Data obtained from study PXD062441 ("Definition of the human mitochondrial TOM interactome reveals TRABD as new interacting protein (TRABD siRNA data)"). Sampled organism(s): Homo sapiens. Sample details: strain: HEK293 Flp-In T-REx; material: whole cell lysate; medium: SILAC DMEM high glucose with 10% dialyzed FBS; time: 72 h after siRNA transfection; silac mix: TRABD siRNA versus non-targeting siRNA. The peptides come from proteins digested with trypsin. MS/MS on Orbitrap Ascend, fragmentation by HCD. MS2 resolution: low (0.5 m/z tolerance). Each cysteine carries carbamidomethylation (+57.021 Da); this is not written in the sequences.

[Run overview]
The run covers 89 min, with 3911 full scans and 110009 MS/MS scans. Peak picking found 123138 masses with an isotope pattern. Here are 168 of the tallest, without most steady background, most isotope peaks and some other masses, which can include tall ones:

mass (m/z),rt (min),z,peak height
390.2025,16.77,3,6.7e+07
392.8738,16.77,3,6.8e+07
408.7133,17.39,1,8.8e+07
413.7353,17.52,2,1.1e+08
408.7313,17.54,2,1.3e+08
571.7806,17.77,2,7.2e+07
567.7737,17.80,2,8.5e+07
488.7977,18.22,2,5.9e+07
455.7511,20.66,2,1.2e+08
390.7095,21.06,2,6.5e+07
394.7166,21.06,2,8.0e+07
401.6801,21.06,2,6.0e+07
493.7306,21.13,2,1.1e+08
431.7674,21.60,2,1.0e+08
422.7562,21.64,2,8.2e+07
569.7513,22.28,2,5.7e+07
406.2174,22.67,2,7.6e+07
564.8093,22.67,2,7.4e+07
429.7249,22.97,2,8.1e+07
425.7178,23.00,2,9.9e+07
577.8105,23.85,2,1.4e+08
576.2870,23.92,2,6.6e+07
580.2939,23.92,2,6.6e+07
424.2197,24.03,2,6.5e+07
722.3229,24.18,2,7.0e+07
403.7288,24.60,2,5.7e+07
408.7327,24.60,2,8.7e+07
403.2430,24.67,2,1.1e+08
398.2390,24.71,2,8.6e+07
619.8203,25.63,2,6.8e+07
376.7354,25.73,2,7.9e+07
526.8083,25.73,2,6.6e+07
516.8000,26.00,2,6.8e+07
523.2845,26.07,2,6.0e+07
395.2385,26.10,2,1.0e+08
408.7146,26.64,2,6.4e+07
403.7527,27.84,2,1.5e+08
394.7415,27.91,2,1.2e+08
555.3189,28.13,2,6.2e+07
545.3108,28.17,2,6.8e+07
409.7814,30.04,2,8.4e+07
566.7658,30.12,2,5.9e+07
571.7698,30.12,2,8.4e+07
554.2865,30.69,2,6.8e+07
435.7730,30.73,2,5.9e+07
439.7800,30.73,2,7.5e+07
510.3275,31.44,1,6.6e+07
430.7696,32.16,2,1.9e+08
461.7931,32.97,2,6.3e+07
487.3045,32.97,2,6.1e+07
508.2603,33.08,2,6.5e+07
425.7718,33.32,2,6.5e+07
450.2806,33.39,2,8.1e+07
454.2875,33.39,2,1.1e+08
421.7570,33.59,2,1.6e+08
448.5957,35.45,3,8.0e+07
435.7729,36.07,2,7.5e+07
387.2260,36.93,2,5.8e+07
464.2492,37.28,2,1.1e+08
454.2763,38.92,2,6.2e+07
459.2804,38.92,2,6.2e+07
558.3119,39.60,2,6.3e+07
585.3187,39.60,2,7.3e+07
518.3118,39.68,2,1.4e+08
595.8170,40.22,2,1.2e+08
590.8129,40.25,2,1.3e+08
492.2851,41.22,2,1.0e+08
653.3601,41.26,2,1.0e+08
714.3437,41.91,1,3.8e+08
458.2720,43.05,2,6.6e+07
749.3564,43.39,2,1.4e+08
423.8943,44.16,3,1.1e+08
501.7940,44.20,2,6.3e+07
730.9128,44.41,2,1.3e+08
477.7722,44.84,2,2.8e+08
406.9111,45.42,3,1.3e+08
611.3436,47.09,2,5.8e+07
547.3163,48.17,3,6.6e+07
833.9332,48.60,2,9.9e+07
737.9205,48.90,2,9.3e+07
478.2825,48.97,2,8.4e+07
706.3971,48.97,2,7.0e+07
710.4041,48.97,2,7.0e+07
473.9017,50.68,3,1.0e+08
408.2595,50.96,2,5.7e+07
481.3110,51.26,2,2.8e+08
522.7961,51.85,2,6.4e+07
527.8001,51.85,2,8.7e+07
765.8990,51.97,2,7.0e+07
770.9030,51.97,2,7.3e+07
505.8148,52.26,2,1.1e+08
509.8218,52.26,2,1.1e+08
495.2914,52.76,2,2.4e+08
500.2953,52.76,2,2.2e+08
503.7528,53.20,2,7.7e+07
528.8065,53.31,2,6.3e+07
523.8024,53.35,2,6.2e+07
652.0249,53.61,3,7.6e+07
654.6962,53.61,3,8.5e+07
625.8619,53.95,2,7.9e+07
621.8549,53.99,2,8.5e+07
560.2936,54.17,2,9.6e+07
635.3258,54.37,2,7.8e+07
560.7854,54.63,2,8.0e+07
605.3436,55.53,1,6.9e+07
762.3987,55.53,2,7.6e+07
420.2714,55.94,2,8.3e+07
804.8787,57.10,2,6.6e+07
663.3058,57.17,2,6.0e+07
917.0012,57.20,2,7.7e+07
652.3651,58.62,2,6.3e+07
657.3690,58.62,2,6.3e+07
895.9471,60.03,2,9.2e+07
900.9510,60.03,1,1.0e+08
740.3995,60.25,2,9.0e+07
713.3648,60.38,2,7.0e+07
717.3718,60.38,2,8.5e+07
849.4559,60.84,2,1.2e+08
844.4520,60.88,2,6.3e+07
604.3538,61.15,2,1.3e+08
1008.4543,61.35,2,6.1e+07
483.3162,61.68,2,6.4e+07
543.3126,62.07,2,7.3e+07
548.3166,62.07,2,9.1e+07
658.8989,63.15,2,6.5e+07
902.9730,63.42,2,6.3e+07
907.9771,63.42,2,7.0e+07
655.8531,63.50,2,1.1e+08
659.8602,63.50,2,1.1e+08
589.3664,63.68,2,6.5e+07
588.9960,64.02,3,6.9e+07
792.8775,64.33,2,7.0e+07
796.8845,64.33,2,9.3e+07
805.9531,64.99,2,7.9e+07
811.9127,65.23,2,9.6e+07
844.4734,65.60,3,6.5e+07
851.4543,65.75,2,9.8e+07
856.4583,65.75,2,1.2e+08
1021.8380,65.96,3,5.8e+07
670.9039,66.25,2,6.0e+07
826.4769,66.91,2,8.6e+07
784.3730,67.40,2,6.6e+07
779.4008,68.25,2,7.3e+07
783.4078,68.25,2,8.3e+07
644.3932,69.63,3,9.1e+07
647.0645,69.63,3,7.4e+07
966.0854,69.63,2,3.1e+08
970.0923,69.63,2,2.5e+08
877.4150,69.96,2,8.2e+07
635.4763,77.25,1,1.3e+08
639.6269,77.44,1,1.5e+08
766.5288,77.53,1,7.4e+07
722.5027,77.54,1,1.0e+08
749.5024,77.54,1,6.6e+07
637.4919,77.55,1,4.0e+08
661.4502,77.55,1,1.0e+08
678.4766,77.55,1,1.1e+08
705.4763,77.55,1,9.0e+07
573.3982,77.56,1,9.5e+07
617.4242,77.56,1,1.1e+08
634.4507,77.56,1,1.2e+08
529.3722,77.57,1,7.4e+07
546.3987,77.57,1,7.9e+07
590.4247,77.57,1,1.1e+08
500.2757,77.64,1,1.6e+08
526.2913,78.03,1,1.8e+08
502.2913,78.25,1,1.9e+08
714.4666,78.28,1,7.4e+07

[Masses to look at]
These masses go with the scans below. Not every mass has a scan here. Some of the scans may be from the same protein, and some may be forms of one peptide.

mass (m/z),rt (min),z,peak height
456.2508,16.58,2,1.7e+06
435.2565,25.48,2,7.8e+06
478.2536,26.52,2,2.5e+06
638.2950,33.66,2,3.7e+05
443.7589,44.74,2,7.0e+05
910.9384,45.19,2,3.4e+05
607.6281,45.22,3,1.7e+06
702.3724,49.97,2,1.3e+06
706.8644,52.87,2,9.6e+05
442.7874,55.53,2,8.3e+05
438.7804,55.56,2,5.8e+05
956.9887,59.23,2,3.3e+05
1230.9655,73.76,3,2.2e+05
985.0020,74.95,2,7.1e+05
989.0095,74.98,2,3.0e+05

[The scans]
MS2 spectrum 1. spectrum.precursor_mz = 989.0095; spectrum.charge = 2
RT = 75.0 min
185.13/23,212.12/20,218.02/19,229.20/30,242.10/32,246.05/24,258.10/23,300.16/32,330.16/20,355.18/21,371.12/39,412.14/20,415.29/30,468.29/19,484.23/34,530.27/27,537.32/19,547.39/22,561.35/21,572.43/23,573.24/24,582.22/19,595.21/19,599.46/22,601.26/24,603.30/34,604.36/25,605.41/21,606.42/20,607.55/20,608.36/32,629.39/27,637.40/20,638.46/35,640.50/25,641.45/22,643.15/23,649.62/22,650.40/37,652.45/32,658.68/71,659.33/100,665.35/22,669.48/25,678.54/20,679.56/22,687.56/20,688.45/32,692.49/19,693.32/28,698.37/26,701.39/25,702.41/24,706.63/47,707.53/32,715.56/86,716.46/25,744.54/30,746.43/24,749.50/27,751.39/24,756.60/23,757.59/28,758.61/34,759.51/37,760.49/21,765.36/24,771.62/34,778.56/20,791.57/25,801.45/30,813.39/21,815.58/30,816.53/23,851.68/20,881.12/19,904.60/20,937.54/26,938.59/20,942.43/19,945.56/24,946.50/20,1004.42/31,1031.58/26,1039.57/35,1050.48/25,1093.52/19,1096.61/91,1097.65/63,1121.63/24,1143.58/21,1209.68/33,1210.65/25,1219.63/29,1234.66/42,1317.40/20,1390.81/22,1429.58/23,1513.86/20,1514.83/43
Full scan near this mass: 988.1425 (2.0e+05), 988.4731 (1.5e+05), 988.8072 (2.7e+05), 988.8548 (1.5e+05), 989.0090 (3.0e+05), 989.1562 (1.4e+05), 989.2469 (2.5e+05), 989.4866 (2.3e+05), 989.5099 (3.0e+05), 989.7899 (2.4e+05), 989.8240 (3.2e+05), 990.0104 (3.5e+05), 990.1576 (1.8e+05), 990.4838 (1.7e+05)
Fragment ions:
* 242.10 = y2 +SK(+8)
* 355.18 = y3 +L
* 468.29 = y4 +L
* 669.48 = y6 +NS
* 1050.48 = y9 +SFF
* 1121.63 = y10 +A
* 561.35 = y10++
* 1234.66 = y11 +L
* 1390.81 = y13 +GV
* 229.20 = b2 +NN
* 300.16 = b3 +A
* 371.12 = b4 +A
* 537.32 = y5-H2O
* 945.56 = y8-H2O
* 212.12 = b2-NH3
* 1143.58 = b12-H2O
Putative IDs:
1. NNAASEGVLASFFNSLLSK(+8) 99%

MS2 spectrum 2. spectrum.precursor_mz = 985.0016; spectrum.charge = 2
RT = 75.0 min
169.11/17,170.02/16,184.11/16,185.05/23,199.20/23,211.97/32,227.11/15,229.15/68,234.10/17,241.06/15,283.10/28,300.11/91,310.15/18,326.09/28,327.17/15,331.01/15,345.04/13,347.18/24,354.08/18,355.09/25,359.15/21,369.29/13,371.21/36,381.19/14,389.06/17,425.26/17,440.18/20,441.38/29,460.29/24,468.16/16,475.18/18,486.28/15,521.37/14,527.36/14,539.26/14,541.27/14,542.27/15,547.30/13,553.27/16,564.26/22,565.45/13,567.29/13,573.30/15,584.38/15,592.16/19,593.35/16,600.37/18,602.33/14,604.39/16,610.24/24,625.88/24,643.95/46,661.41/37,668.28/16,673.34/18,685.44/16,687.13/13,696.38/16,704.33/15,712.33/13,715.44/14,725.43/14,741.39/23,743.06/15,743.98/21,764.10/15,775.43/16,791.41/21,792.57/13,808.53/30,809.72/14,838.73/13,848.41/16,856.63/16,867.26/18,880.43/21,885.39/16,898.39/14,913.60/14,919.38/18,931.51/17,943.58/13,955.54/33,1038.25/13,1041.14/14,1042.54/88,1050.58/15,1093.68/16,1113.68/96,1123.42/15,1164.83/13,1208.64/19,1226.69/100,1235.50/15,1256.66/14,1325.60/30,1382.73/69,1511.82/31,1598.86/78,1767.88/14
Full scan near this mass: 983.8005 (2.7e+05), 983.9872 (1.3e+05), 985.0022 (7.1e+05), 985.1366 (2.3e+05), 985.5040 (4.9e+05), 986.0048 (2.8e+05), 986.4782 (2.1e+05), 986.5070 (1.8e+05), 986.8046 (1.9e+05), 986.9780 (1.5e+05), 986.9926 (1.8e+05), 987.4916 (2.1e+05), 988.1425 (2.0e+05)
Compared with scan 1, this peptide measures about 8.02 Da lighter. Recurring here: scan 1's b2, b3 and b4. Moved by the same mass: scan 1's y2 to 234.10, y3 to 347.18, y4 to 460.29, y6 to 661.41, y9 to 1042.54.
Fragment ions:
* 234.10 = y2 +SK
* 347.18 = y3 +L
* 460.29 = y4 +L
* 547.30 = y5 +S
* 661.41 = y6 +N
* 808.53 = y7 +F
* 955.54 = y8 +F
* 1042.54 = y9 +S
* 1113.68 = y10 +A
* 1226.69 = y11 +L
* 1382.73 = y13 +GV
* 1511.82 = y14 +E
* 1598.86 = y15 +S
* 229.15 = b2 +NN
* 300.11 = b3 +A
* 371.21 = b4 +A
* 1208.64 = y11-H2O
* 283.10 = b3-NH3
* 354.08 = b4-NH3
* 440.18 = b5-H2O
* 725.43 = b8-H2O
* 715.44 = a8
* 809.72 = y7 iso1
Putative IDs:
1. NNAASEGVLASFFNSLLSK 99%

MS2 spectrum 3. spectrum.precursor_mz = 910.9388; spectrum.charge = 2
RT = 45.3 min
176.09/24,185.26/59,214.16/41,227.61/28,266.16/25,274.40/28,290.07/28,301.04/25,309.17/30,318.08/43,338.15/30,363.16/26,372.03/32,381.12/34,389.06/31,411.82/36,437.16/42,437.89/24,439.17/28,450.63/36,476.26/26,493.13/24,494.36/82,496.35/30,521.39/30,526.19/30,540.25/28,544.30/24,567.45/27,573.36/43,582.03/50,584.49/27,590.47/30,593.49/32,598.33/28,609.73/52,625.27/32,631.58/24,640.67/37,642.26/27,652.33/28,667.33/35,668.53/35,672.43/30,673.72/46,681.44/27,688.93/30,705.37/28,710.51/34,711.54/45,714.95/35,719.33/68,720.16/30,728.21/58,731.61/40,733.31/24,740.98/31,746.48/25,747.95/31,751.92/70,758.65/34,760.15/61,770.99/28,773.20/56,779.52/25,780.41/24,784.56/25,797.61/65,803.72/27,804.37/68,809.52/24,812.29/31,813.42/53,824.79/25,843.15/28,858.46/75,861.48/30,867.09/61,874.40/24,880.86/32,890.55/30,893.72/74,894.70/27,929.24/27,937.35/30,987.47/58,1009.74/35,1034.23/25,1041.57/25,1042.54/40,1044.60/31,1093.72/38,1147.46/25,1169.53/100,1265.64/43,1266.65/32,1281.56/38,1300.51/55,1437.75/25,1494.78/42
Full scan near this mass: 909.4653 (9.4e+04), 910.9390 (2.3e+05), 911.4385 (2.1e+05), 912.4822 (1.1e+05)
Fragment ions:
* 185.26 = y1 +R(+10)
* 544.30 = y4 +PFD
* 728.21 = y6 +PS
* 1041.57 = y10
* 1169.53 = y11 +Q
* 1300.51 = y12 +M
* 1437.75 = y13 +H
* 719.33 = y13++
* 1494.78 = y14 +G
* 747.95 = y14++
* 804.37 = y15++ +L
* 214.16 = b2 +NV
* 652.33 = b6
* 526.19 = y4-H2O
* 309.17 = b3-H2O
* 890.55 = b8-H2O
* 493.13 = a5
* 521.39 = b5 or y10++
Putative IDs:
1. NVLGHMQQGGAPSPFDR(+10) 99%

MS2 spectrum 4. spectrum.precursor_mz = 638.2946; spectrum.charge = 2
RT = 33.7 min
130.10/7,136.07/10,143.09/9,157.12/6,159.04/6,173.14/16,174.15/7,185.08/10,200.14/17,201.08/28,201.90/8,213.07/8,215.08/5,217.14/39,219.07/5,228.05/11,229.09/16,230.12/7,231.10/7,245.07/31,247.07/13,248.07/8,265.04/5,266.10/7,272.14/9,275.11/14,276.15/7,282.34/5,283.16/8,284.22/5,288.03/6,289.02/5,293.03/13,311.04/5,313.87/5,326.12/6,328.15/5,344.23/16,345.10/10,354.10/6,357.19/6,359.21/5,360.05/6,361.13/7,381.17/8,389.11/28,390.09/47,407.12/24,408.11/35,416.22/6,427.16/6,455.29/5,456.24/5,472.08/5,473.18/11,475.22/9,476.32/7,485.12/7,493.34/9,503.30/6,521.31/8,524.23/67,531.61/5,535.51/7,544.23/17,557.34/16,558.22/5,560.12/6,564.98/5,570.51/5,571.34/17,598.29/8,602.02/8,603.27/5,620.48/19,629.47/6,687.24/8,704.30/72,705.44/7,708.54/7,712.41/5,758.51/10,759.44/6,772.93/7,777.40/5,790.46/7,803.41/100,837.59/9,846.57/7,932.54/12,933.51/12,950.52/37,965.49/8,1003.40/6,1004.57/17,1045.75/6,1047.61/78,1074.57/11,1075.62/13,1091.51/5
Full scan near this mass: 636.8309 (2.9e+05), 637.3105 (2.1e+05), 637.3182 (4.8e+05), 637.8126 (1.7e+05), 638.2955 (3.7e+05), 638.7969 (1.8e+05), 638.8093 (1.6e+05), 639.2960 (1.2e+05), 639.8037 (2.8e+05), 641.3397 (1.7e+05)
Fragment ions:
* 185.08 = y1 +R(+10)
* 544.23 = y4 +AQC
* 704.30 = y5 +C
* 803.41 = y6 +V
* 950.52 = y7 +F
* 1047.61 = y8 +P
* 524.23 = y8++
* 229.09 = b2 +VE
* 326.12 = b3 +P
* 1091.51 = b9
* 328.15 = y2-NH3
* 687.24 = y5-NH3
* 933.51 = y7-NH3
* 1074.57 = b9-NH3
* 201.08 = a2
* 473.18 = y3 or b4
* 705.44 = y5 iso1
Putative IDs:
1. VEPFVCAQCR(+10) 99%

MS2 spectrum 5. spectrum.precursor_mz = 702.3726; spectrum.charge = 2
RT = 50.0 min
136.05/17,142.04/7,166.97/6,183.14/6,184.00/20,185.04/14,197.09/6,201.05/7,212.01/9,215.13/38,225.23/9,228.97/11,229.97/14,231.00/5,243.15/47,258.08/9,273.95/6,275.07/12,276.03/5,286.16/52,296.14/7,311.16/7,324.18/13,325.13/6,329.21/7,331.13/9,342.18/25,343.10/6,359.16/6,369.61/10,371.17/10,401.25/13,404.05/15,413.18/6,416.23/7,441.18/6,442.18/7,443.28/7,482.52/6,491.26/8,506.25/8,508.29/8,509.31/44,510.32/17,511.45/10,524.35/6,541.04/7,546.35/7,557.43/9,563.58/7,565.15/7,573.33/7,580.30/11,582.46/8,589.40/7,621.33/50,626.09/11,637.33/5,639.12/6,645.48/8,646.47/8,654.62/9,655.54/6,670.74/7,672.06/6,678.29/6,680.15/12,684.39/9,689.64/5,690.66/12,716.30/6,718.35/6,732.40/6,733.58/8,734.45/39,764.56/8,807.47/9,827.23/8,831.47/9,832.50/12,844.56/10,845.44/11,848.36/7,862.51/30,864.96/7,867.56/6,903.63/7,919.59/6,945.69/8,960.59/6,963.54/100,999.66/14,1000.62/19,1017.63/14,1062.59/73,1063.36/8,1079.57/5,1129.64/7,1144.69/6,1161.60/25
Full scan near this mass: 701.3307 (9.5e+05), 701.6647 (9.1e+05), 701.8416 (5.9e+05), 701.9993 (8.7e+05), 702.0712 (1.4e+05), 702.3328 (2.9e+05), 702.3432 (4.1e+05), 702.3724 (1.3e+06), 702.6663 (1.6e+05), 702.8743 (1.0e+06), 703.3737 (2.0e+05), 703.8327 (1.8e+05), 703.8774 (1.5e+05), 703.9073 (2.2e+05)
Fragment ions:
* 286.16 = y2 +TR(+10)
* 401.25 = y3 +D
* 621.33 = y5 +GY
* 734.45 = y6 +L
* 862.51 = y7 +Q
* 963.54 = y8 +T
* 1062.59 = y9 +V
* 1161.60 = y10 +V
* 243.15 = b2 +EL
* 342.18 = b3 +V
* 546.35 = y4-H2O
* 716.30 = y6-H2O
* 845.44 = y7-NH3
* 1144.69 = y10-NH3
* 225.23 = b2-H2O
* 324.18 = b3-H2O
* 524.35 = b5-H2O
* 215.13 = a2
* 136.05 = imm Y
Putative IDs:
1. ELVVTQLGYDTR(+10) 99%

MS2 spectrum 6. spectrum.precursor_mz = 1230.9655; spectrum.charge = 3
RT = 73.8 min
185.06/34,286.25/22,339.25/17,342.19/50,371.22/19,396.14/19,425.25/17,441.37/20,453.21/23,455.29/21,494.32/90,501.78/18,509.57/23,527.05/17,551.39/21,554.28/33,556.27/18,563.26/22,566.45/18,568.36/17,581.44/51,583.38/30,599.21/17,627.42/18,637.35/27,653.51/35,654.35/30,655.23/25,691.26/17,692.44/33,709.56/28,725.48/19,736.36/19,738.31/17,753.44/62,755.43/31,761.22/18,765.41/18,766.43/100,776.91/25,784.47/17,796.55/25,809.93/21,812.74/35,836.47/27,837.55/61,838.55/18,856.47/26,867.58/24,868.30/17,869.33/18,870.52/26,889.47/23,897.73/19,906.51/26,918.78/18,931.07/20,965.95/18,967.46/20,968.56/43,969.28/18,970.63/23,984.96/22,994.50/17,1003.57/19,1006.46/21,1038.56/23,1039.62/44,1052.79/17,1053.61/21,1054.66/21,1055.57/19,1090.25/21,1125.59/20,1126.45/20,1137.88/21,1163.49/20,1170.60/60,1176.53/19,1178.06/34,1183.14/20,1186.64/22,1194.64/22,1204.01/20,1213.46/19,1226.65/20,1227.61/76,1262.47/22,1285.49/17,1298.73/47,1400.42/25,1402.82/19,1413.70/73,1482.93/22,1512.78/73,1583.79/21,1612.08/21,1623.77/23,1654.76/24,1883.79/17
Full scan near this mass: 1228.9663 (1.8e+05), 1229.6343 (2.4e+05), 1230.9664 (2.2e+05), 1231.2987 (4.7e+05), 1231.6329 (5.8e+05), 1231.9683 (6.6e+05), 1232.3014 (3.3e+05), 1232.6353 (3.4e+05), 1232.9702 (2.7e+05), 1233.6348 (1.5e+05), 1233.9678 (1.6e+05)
Fragment ions:
* 185.06 = y1 +R(+10)
* 494.32 = y4 +PVL
* 581.44 = y5 +S
* 709.56 = y6 +Q
* 766.43 = y7 +G
* 837.55 = y8 +A
* 968.56 = y9 +M
* 1039.62 = y10 +A
* 1170.60 = y11 +M
* 1227.61 = y12 +G
* 1298.73 = y13 +A
* 1413.70 = y14 +D
* 1512.78 = y15 +V
* 1583.79 = y16 +A
* 1654.76 = y17 +A
* 342.19 = b4
* 455.29 = b5 +L
* 583.38 = b6 +Q
* 753.44 = b8 +AV
* 867.58 = b9 +N
* 1053.61 = b11 +SV
* 1623.77 = b17
* 1090.25 = b24++
* 692.44 = y6-NH3
* 637.35 = b7-NH3
* 931.07 = b20-H2O++
* 1482.93 = b33-H2O++
* 725.48 = a8
* 838.55 = y8 iso1
Putative IDs:
1. AQAALQAVNSVQSGNLALAASAAAVDAGMAMAGQSPVLR(+10) 99%

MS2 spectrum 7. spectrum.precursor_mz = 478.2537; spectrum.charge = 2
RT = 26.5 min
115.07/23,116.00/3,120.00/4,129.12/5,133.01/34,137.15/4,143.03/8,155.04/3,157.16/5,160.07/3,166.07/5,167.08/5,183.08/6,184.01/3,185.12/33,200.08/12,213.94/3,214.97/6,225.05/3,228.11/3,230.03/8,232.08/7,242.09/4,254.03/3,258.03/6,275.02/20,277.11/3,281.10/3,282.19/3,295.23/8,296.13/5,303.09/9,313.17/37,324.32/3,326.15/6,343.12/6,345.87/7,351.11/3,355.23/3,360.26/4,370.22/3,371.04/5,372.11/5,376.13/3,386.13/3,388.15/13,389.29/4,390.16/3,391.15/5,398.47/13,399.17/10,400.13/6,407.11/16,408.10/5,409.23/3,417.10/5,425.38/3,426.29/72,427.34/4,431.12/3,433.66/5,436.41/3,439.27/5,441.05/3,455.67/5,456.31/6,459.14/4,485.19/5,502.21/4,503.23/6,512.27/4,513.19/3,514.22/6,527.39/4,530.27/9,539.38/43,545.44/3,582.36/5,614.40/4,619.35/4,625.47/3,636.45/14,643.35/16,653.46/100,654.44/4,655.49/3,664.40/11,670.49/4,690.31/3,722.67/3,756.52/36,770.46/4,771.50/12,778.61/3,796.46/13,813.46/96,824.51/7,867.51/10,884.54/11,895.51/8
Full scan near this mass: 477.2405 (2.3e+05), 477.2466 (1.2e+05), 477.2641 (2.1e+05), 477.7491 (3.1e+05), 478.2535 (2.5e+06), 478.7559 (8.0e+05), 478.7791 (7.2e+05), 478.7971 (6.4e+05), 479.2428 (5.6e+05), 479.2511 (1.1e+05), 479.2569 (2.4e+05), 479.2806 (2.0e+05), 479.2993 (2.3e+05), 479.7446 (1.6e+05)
Fragment ions:
* 185.12 = y1 +R(+10)
* 313.17 = y2 +Q
* 426.29 = y3 +L
* 539.38 = y4 +L
* 653.46 = y5 +N
* 813.46 = y6 +C
* 407.11 = y6++
* 884.54 = y7 +A
* 143.03 = b2 +AA
* 303.09 = b3 +C
* 417.10 = b4 +N
* 530.27 = b5 +L
* 643.35 = b6 +L
* 771.50 = b7 +Q
* 295.23 = y2-H2O
* 636.45 = y5-NH3
* 796.46 = y6-NH3
* 867.51 = y7-NH3
* 399.17 = b4-H2O
* 512.27 = b5-H2O
* 115.07 = a2
* 275.02 = a3
* 427.34 = y3 iso1
* 654.44 = y5 iso1
Putative IDs:
1. AACNLLQR(+10) 99%

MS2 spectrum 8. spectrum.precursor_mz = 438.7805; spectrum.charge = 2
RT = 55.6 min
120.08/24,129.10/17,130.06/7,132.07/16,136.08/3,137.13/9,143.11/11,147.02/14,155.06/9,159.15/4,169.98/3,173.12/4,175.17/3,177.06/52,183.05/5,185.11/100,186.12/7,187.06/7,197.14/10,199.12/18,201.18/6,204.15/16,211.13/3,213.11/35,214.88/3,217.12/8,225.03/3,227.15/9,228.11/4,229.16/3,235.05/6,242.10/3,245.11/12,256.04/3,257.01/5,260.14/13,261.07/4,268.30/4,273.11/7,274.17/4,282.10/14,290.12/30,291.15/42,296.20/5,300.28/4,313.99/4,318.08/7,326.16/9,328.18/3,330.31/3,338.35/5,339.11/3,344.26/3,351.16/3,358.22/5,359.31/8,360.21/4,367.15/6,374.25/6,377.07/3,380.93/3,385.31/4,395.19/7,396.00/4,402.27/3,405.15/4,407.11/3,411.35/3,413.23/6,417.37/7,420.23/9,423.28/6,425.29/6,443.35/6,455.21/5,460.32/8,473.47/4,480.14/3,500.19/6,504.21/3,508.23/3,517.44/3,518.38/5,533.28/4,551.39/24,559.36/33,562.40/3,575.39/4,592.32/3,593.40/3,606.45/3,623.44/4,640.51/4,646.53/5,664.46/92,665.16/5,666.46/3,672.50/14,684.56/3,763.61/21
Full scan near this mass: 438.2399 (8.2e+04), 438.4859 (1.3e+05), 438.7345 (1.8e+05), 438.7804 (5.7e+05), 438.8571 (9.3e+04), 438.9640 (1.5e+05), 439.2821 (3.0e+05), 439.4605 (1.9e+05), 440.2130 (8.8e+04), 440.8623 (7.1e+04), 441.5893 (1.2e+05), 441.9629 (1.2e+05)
Fragment ions:
* 147.02 = y1 +K
* 204.15 = y2 +G
* 291.15 = y3 +S
* 551.39 = y5 +LF
* 664.46 = y6 +L
* 763.61 = y7 +V
* 213.11 = b2 +LV
* 326.16 = b3 +L
* 129.10 = y1-H2O
* 420.23 = y4-H2O
* 185.11 = a2
* 120.08 = imm F
Putative IDs:
1. LVLLFSGK 99%

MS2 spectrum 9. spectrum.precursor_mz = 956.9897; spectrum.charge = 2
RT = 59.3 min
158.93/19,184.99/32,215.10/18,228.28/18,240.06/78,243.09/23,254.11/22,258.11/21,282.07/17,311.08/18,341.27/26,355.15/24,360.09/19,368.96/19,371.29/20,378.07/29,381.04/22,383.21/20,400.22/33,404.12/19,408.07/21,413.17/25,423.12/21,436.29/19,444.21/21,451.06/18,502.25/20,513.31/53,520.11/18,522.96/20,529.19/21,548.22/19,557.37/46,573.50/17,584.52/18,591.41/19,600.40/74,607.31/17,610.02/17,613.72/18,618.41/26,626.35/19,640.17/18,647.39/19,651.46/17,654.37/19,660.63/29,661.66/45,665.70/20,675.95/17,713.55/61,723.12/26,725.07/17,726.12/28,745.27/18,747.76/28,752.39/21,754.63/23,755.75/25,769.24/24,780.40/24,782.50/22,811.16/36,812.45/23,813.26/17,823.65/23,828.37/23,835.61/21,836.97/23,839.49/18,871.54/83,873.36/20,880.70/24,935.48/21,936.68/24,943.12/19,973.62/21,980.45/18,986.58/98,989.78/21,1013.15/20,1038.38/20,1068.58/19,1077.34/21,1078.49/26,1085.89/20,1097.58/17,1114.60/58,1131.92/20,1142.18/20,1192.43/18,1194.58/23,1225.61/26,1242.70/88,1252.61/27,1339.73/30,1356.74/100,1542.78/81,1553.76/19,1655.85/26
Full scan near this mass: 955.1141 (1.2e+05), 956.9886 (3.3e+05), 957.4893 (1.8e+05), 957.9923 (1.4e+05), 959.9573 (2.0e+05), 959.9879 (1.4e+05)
Fragment ions:
* 184.99 = y1 +R(+10)
* 400.22 = y3 +SQ
* 513.31 = y4 +L
* 600.40 = y5 +S
* 713.55 = y6 +L
* 871.54 = y8 +GT
* 436.29 = y8++
* 986.58 = y9 +D
* 1114.60 = y10 +Q
* 1242.70 = y11 +Q
* 1356.74 = y12 +N
* 1542.78 = y13 +W
* 1655.85 = y14 +L
* 258.11 = b3 +GSL
* 371.29 = b4 +L
* 557.37 = b5 +W
* 383.21 = y3-NH3
* 1097.58 = y10-NH3
* 1225.61 = y11-NH3
* 1339.73 = y12-NH3
* 654.37 = b6-NH3
* 782.50 = b7-NH3
Putative IDs:
1. GSLLWNQQDGTLSLSQR(+10) 99%

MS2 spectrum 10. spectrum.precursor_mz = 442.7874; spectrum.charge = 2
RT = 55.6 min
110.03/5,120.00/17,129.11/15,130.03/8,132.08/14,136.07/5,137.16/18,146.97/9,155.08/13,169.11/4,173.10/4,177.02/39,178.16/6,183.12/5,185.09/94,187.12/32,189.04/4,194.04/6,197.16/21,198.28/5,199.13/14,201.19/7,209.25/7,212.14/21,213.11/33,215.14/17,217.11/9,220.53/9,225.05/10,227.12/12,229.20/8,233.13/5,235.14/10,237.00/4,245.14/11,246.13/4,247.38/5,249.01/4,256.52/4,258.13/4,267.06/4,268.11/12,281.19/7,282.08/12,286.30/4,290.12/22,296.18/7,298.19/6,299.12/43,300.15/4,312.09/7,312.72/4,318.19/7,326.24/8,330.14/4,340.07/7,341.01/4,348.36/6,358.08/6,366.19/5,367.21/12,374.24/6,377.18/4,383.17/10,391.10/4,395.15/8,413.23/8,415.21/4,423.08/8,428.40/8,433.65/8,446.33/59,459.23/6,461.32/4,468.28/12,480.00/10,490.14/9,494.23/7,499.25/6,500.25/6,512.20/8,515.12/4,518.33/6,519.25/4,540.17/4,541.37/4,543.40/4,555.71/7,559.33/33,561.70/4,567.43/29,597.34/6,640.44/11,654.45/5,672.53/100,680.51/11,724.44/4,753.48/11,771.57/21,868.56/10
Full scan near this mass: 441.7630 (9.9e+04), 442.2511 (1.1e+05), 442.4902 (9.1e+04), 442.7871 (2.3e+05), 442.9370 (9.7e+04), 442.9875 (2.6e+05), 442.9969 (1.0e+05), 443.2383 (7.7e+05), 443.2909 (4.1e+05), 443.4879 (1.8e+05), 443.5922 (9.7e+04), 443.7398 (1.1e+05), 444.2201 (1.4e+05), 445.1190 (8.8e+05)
Compared with scan 8, the neutral mass is about 8.01 Da heavier. Shared peaks include that scan's b2 and b3. Moved by the same mass: scan 8's y1 to 155.08, y2 to 212.14, y3 to 299.12, y5 to 559.33, y6 to 672.53.
Fragment ions:
* 155.08 = y1 +K(+8)
* 212.14 = y2 +G
* 299.12 = y3 +S
* 446.33 = y4 +F
* 559.33 = y5 +L
* 672.53 = y6 +L
* 771.57 = y7 +V
* 213.11 = b2 +LV
* 326.24 = b3 +L
* 137.16 = y1-H2O
* 281.19 = y3-H2O
* 282.08 = y3-NH3
* 654.45 = y6-H2O
* 753.48 = y7-H2O
* 185.09 = a2
* 298.19 = a3
* 433.65 = parent-H2O++
* 120.00 = imm F
Putative IDs:
1. LVLLFSGK(+8) 99%

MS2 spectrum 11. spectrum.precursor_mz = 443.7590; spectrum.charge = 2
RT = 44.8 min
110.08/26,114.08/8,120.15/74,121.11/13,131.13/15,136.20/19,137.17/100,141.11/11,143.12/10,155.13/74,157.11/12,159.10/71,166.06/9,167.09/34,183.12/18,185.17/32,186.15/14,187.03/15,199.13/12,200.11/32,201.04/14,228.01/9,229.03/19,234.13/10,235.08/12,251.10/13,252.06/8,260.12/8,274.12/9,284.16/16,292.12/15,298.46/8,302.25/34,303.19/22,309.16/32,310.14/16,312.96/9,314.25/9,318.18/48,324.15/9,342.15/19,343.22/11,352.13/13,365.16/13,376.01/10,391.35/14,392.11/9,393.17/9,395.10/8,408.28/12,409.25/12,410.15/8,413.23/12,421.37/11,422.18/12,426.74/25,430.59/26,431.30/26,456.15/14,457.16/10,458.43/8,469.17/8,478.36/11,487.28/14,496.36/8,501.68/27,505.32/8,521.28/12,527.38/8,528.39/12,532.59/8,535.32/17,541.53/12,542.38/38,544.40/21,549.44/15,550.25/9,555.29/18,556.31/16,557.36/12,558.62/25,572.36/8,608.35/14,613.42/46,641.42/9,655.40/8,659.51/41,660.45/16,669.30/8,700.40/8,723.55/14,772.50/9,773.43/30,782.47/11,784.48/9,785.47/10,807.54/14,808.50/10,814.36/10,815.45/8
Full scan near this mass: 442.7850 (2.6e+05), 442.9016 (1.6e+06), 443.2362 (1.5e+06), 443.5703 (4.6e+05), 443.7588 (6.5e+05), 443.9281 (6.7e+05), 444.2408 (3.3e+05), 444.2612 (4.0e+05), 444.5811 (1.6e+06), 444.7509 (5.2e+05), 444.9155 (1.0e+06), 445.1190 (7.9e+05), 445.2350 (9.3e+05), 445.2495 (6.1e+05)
Fragment ions:
* 155.13 = y1 +K(+8)
* 318.18 = y2 +Y
* 431.30 = y3 +L
* 544.40 = y4 +L
* 659.51 = y5 +D
* 772.50 = y6 +L
* 343.22 = b3 +NLD
* 137.17 = y1-H2O
* 527.38 = y4-NH3
* 641.42 = y5-H2O
* 200.11 = a2
* 660.45 = y5 iso1
Putative IDs:
1. NLDLLYK(+8) 90%

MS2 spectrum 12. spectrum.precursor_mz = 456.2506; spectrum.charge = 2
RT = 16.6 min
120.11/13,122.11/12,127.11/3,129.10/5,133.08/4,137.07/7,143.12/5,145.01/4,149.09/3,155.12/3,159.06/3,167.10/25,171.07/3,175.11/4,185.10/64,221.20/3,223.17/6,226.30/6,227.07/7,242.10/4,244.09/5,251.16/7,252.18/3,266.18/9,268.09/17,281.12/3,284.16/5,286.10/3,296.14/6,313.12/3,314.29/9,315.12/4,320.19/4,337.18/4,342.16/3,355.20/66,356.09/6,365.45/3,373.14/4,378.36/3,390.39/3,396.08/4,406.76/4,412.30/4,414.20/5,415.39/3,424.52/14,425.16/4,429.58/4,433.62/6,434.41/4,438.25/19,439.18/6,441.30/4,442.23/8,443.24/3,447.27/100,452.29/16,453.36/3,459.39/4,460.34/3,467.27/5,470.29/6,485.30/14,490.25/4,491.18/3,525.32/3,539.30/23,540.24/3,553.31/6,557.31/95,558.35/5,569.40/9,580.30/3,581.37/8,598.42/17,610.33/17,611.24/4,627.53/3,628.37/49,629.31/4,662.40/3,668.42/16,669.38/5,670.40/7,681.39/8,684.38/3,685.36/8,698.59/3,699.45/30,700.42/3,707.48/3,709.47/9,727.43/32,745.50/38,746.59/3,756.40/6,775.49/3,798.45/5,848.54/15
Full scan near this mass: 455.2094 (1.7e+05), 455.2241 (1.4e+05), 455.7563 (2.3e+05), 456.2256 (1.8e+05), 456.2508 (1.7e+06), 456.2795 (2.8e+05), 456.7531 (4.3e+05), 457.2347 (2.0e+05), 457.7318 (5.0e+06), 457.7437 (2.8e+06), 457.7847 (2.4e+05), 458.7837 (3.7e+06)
Fragment ions:
* 185.10 = y1 +R(+10)
* 284.16 = y2 +V
* 355.20 = y3 +A
* 470.29 = y4 +D
* 598.42 = y5 +Q
* 745.50 = y6 +F
* 314.29 = b2 +R(+10)F
* 442.23 = b3 +Q
* 557.31 = b4 +D
* 628.37 = b5 +A
* 727.43 = b6 +V
* 167.10 = y1-H2O
* 266.18 = y2-H2O
* 452.29 = y4-H2O
* 581.37 = y5-NH3
* 296.14 = b2-H2O
* 539.30 = b4-H2O
* 610.33 = b5-H2O
* 709.47 = b6-H2O
* 447.27 = parent-H2O++
* 120.11 = imm F
* 356.09 = y3 iso1
* 443.24 = b3 iso1
* 558.35 = b4 iso1
* 629.31 = b5 iso1
* 746.59 = y6 iso1
Putative IDs:
1. R(+10)FQDAVR(+10) 99%

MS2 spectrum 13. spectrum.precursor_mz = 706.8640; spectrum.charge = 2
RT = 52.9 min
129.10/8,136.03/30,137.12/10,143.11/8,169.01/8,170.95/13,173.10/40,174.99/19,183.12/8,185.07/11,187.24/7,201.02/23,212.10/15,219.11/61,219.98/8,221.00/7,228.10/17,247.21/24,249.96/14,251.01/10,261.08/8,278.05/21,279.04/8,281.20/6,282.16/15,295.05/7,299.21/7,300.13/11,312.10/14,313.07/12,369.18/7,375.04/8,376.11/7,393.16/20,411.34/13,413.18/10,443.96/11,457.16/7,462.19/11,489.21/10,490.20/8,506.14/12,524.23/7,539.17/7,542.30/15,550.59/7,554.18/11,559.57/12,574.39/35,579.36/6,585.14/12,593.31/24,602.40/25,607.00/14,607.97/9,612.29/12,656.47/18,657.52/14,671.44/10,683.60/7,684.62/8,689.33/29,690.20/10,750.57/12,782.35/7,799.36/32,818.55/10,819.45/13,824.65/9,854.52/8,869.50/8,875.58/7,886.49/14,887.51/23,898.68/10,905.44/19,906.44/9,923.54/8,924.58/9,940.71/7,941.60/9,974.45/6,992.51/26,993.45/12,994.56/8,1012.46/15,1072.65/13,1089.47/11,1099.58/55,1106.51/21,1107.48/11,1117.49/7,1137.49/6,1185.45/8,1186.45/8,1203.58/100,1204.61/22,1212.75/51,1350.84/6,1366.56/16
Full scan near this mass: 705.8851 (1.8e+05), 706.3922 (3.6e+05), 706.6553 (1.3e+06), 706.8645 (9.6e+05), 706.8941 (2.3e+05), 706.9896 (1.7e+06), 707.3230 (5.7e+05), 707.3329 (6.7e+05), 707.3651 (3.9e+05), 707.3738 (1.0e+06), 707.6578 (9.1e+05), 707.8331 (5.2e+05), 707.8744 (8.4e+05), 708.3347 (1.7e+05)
Fragment ions:
* 185.07 = y1 +R(+10)
* 300.13 = y2 +D
* 413.18 = y3 +L
* 542.30 = y4 +E
* 671.44 = y5 +E
* 799.36 = y6 +Q
* 1012.46 = y8 +NV
* 1099.58 = y9 +S
* 550.59 = y9++
* 1212.75 = y10 +L
* 607.00 = y10++
* 656.47 = y11++ +V
* 201.02 = b2 +TV
* 282.16 = y2-H2O
* 524.23 = y4-H2O
* 782.35 = y6-NH3
* 183.12 = b2-H2O
* 173.10 = a2
Putative IDs:
1. TVLSNVQEELDR(+10) 99%

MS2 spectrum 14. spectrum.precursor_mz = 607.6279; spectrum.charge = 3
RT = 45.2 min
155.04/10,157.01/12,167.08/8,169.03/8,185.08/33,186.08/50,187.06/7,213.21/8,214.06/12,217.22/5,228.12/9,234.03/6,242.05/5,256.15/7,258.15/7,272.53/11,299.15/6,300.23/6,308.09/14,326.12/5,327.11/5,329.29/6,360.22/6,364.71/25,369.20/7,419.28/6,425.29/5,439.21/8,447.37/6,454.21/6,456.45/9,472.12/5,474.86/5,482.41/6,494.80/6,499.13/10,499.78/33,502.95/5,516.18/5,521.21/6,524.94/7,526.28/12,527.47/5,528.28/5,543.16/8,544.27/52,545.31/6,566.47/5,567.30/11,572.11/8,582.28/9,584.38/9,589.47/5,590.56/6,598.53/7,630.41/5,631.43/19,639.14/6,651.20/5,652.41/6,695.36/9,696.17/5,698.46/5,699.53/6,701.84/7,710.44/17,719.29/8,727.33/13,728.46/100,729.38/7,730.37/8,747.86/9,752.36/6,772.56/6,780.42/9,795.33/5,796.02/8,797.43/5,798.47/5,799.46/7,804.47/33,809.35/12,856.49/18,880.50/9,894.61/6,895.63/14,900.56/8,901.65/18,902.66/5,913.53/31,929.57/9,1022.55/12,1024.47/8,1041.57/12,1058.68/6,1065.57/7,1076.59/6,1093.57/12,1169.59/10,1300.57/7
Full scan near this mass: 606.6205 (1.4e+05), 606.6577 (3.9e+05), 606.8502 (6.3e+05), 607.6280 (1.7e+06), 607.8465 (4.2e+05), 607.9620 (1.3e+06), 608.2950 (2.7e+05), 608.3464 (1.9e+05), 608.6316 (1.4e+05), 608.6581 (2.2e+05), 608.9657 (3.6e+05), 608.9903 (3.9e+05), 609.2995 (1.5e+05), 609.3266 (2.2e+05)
Same neutral mass as scan 3, at another charge and at about the same time. Shared peaks include scan 3's y1, y4, y6, y10, y11, y12, y14++ and y15++.
Fragment ions:
* 185.08 = y1 +R(+10)
* 300.23 = y2 +D
* 447.37 = y3 +F
* 544.27 = y4 +P
* 631.43 = y5 +S
* 728.46 = y6 +P
* 364.71 = y6++
* 799.46 = y7 +A
* 856.49 = y8 +G
* 913.53 = y9 +G
* 1041.57 = y10 +Q
* 1169.59 = y11 +Q
* 1300.57 = y12 +M
* 747.86 = y14++ +GH
* 499.13 = y14+++
* 804.47 = y15++ +L
* 214.06 = b2 +NV
* 652.41 = b6
* 780.42 = b7 +Q
* 1022.55 = b10 +QGG
* 1093.57 = b11 +A
* 526.28 = y4-H2O
* 1076.59 = b11-NH3
* 186.08 = a2
* 710.44 = y6-H2O or y13-H2O++
* 527.47 = y4-H2O iso1
* 545.31 = y4 iso1
* 729.38 = y6 iso1
Putative IDs:
1. NVLGHMQQGGAPSPFDR(+10) 99%

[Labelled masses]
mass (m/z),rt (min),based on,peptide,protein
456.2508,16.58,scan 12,R(+10)FQDAVR(+10),PFKP
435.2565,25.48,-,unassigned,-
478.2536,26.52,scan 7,AACNLLQR(+10),PFKP
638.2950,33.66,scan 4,VEPFVCAQCR(+10),GATAD2B
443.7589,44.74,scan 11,NLDLLYK(+8),DYNC1LI2
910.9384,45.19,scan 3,NVLGHMQQGGAPSPFDR(+10),PFKP
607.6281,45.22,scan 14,NVLGHMQQGGAPSPFDR(+10),PFKP
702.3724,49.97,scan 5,ELVVTQLGYDTR(+10),PFKP
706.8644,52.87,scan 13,TVLSNVQEELDR(+10),DYNC1LI2
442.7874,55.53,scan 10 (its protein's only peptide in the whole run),LVLLFSGK(+8),PMVK (rests on one peptide)
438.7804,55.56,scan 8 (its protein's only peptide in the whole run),LVLLFSGK,PMVK (rests on one peptide)
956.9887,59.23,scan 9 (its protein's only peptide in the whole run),GSLLWNQQDGTLSLSQR(+10),EMC10 (rests on one peptide)
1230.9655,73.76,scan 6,AQAALQAVNSVQSGNLALAASAAAVDAGMAMAGQSPVLR(+10),PTBP1
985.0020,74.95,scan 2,NNAASEGVLASFFNSLLSK,DYNC1LI2
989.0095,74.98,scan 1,NNAASEGVLASFFNSLLSK(+8),DYNC1LI2

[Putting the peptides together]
- Scans 1, 2, 11 and 13: 3 peptides of Cytoplasmic dynein 1 light intermediate chain 2 (DYNC1LI2, O43237). These scans cover residues 279-285, 421-439 and 463-474 of its 492 residues.
- Scans 3, 5, 7, 12 and 14: 4 peptides of ATP-dependent 6-phosphofructokinase, platelet type (PFKP, Q01813). These scans cover residues 110-117, 290-301, 375-381 and 667-683 of its 784 residues.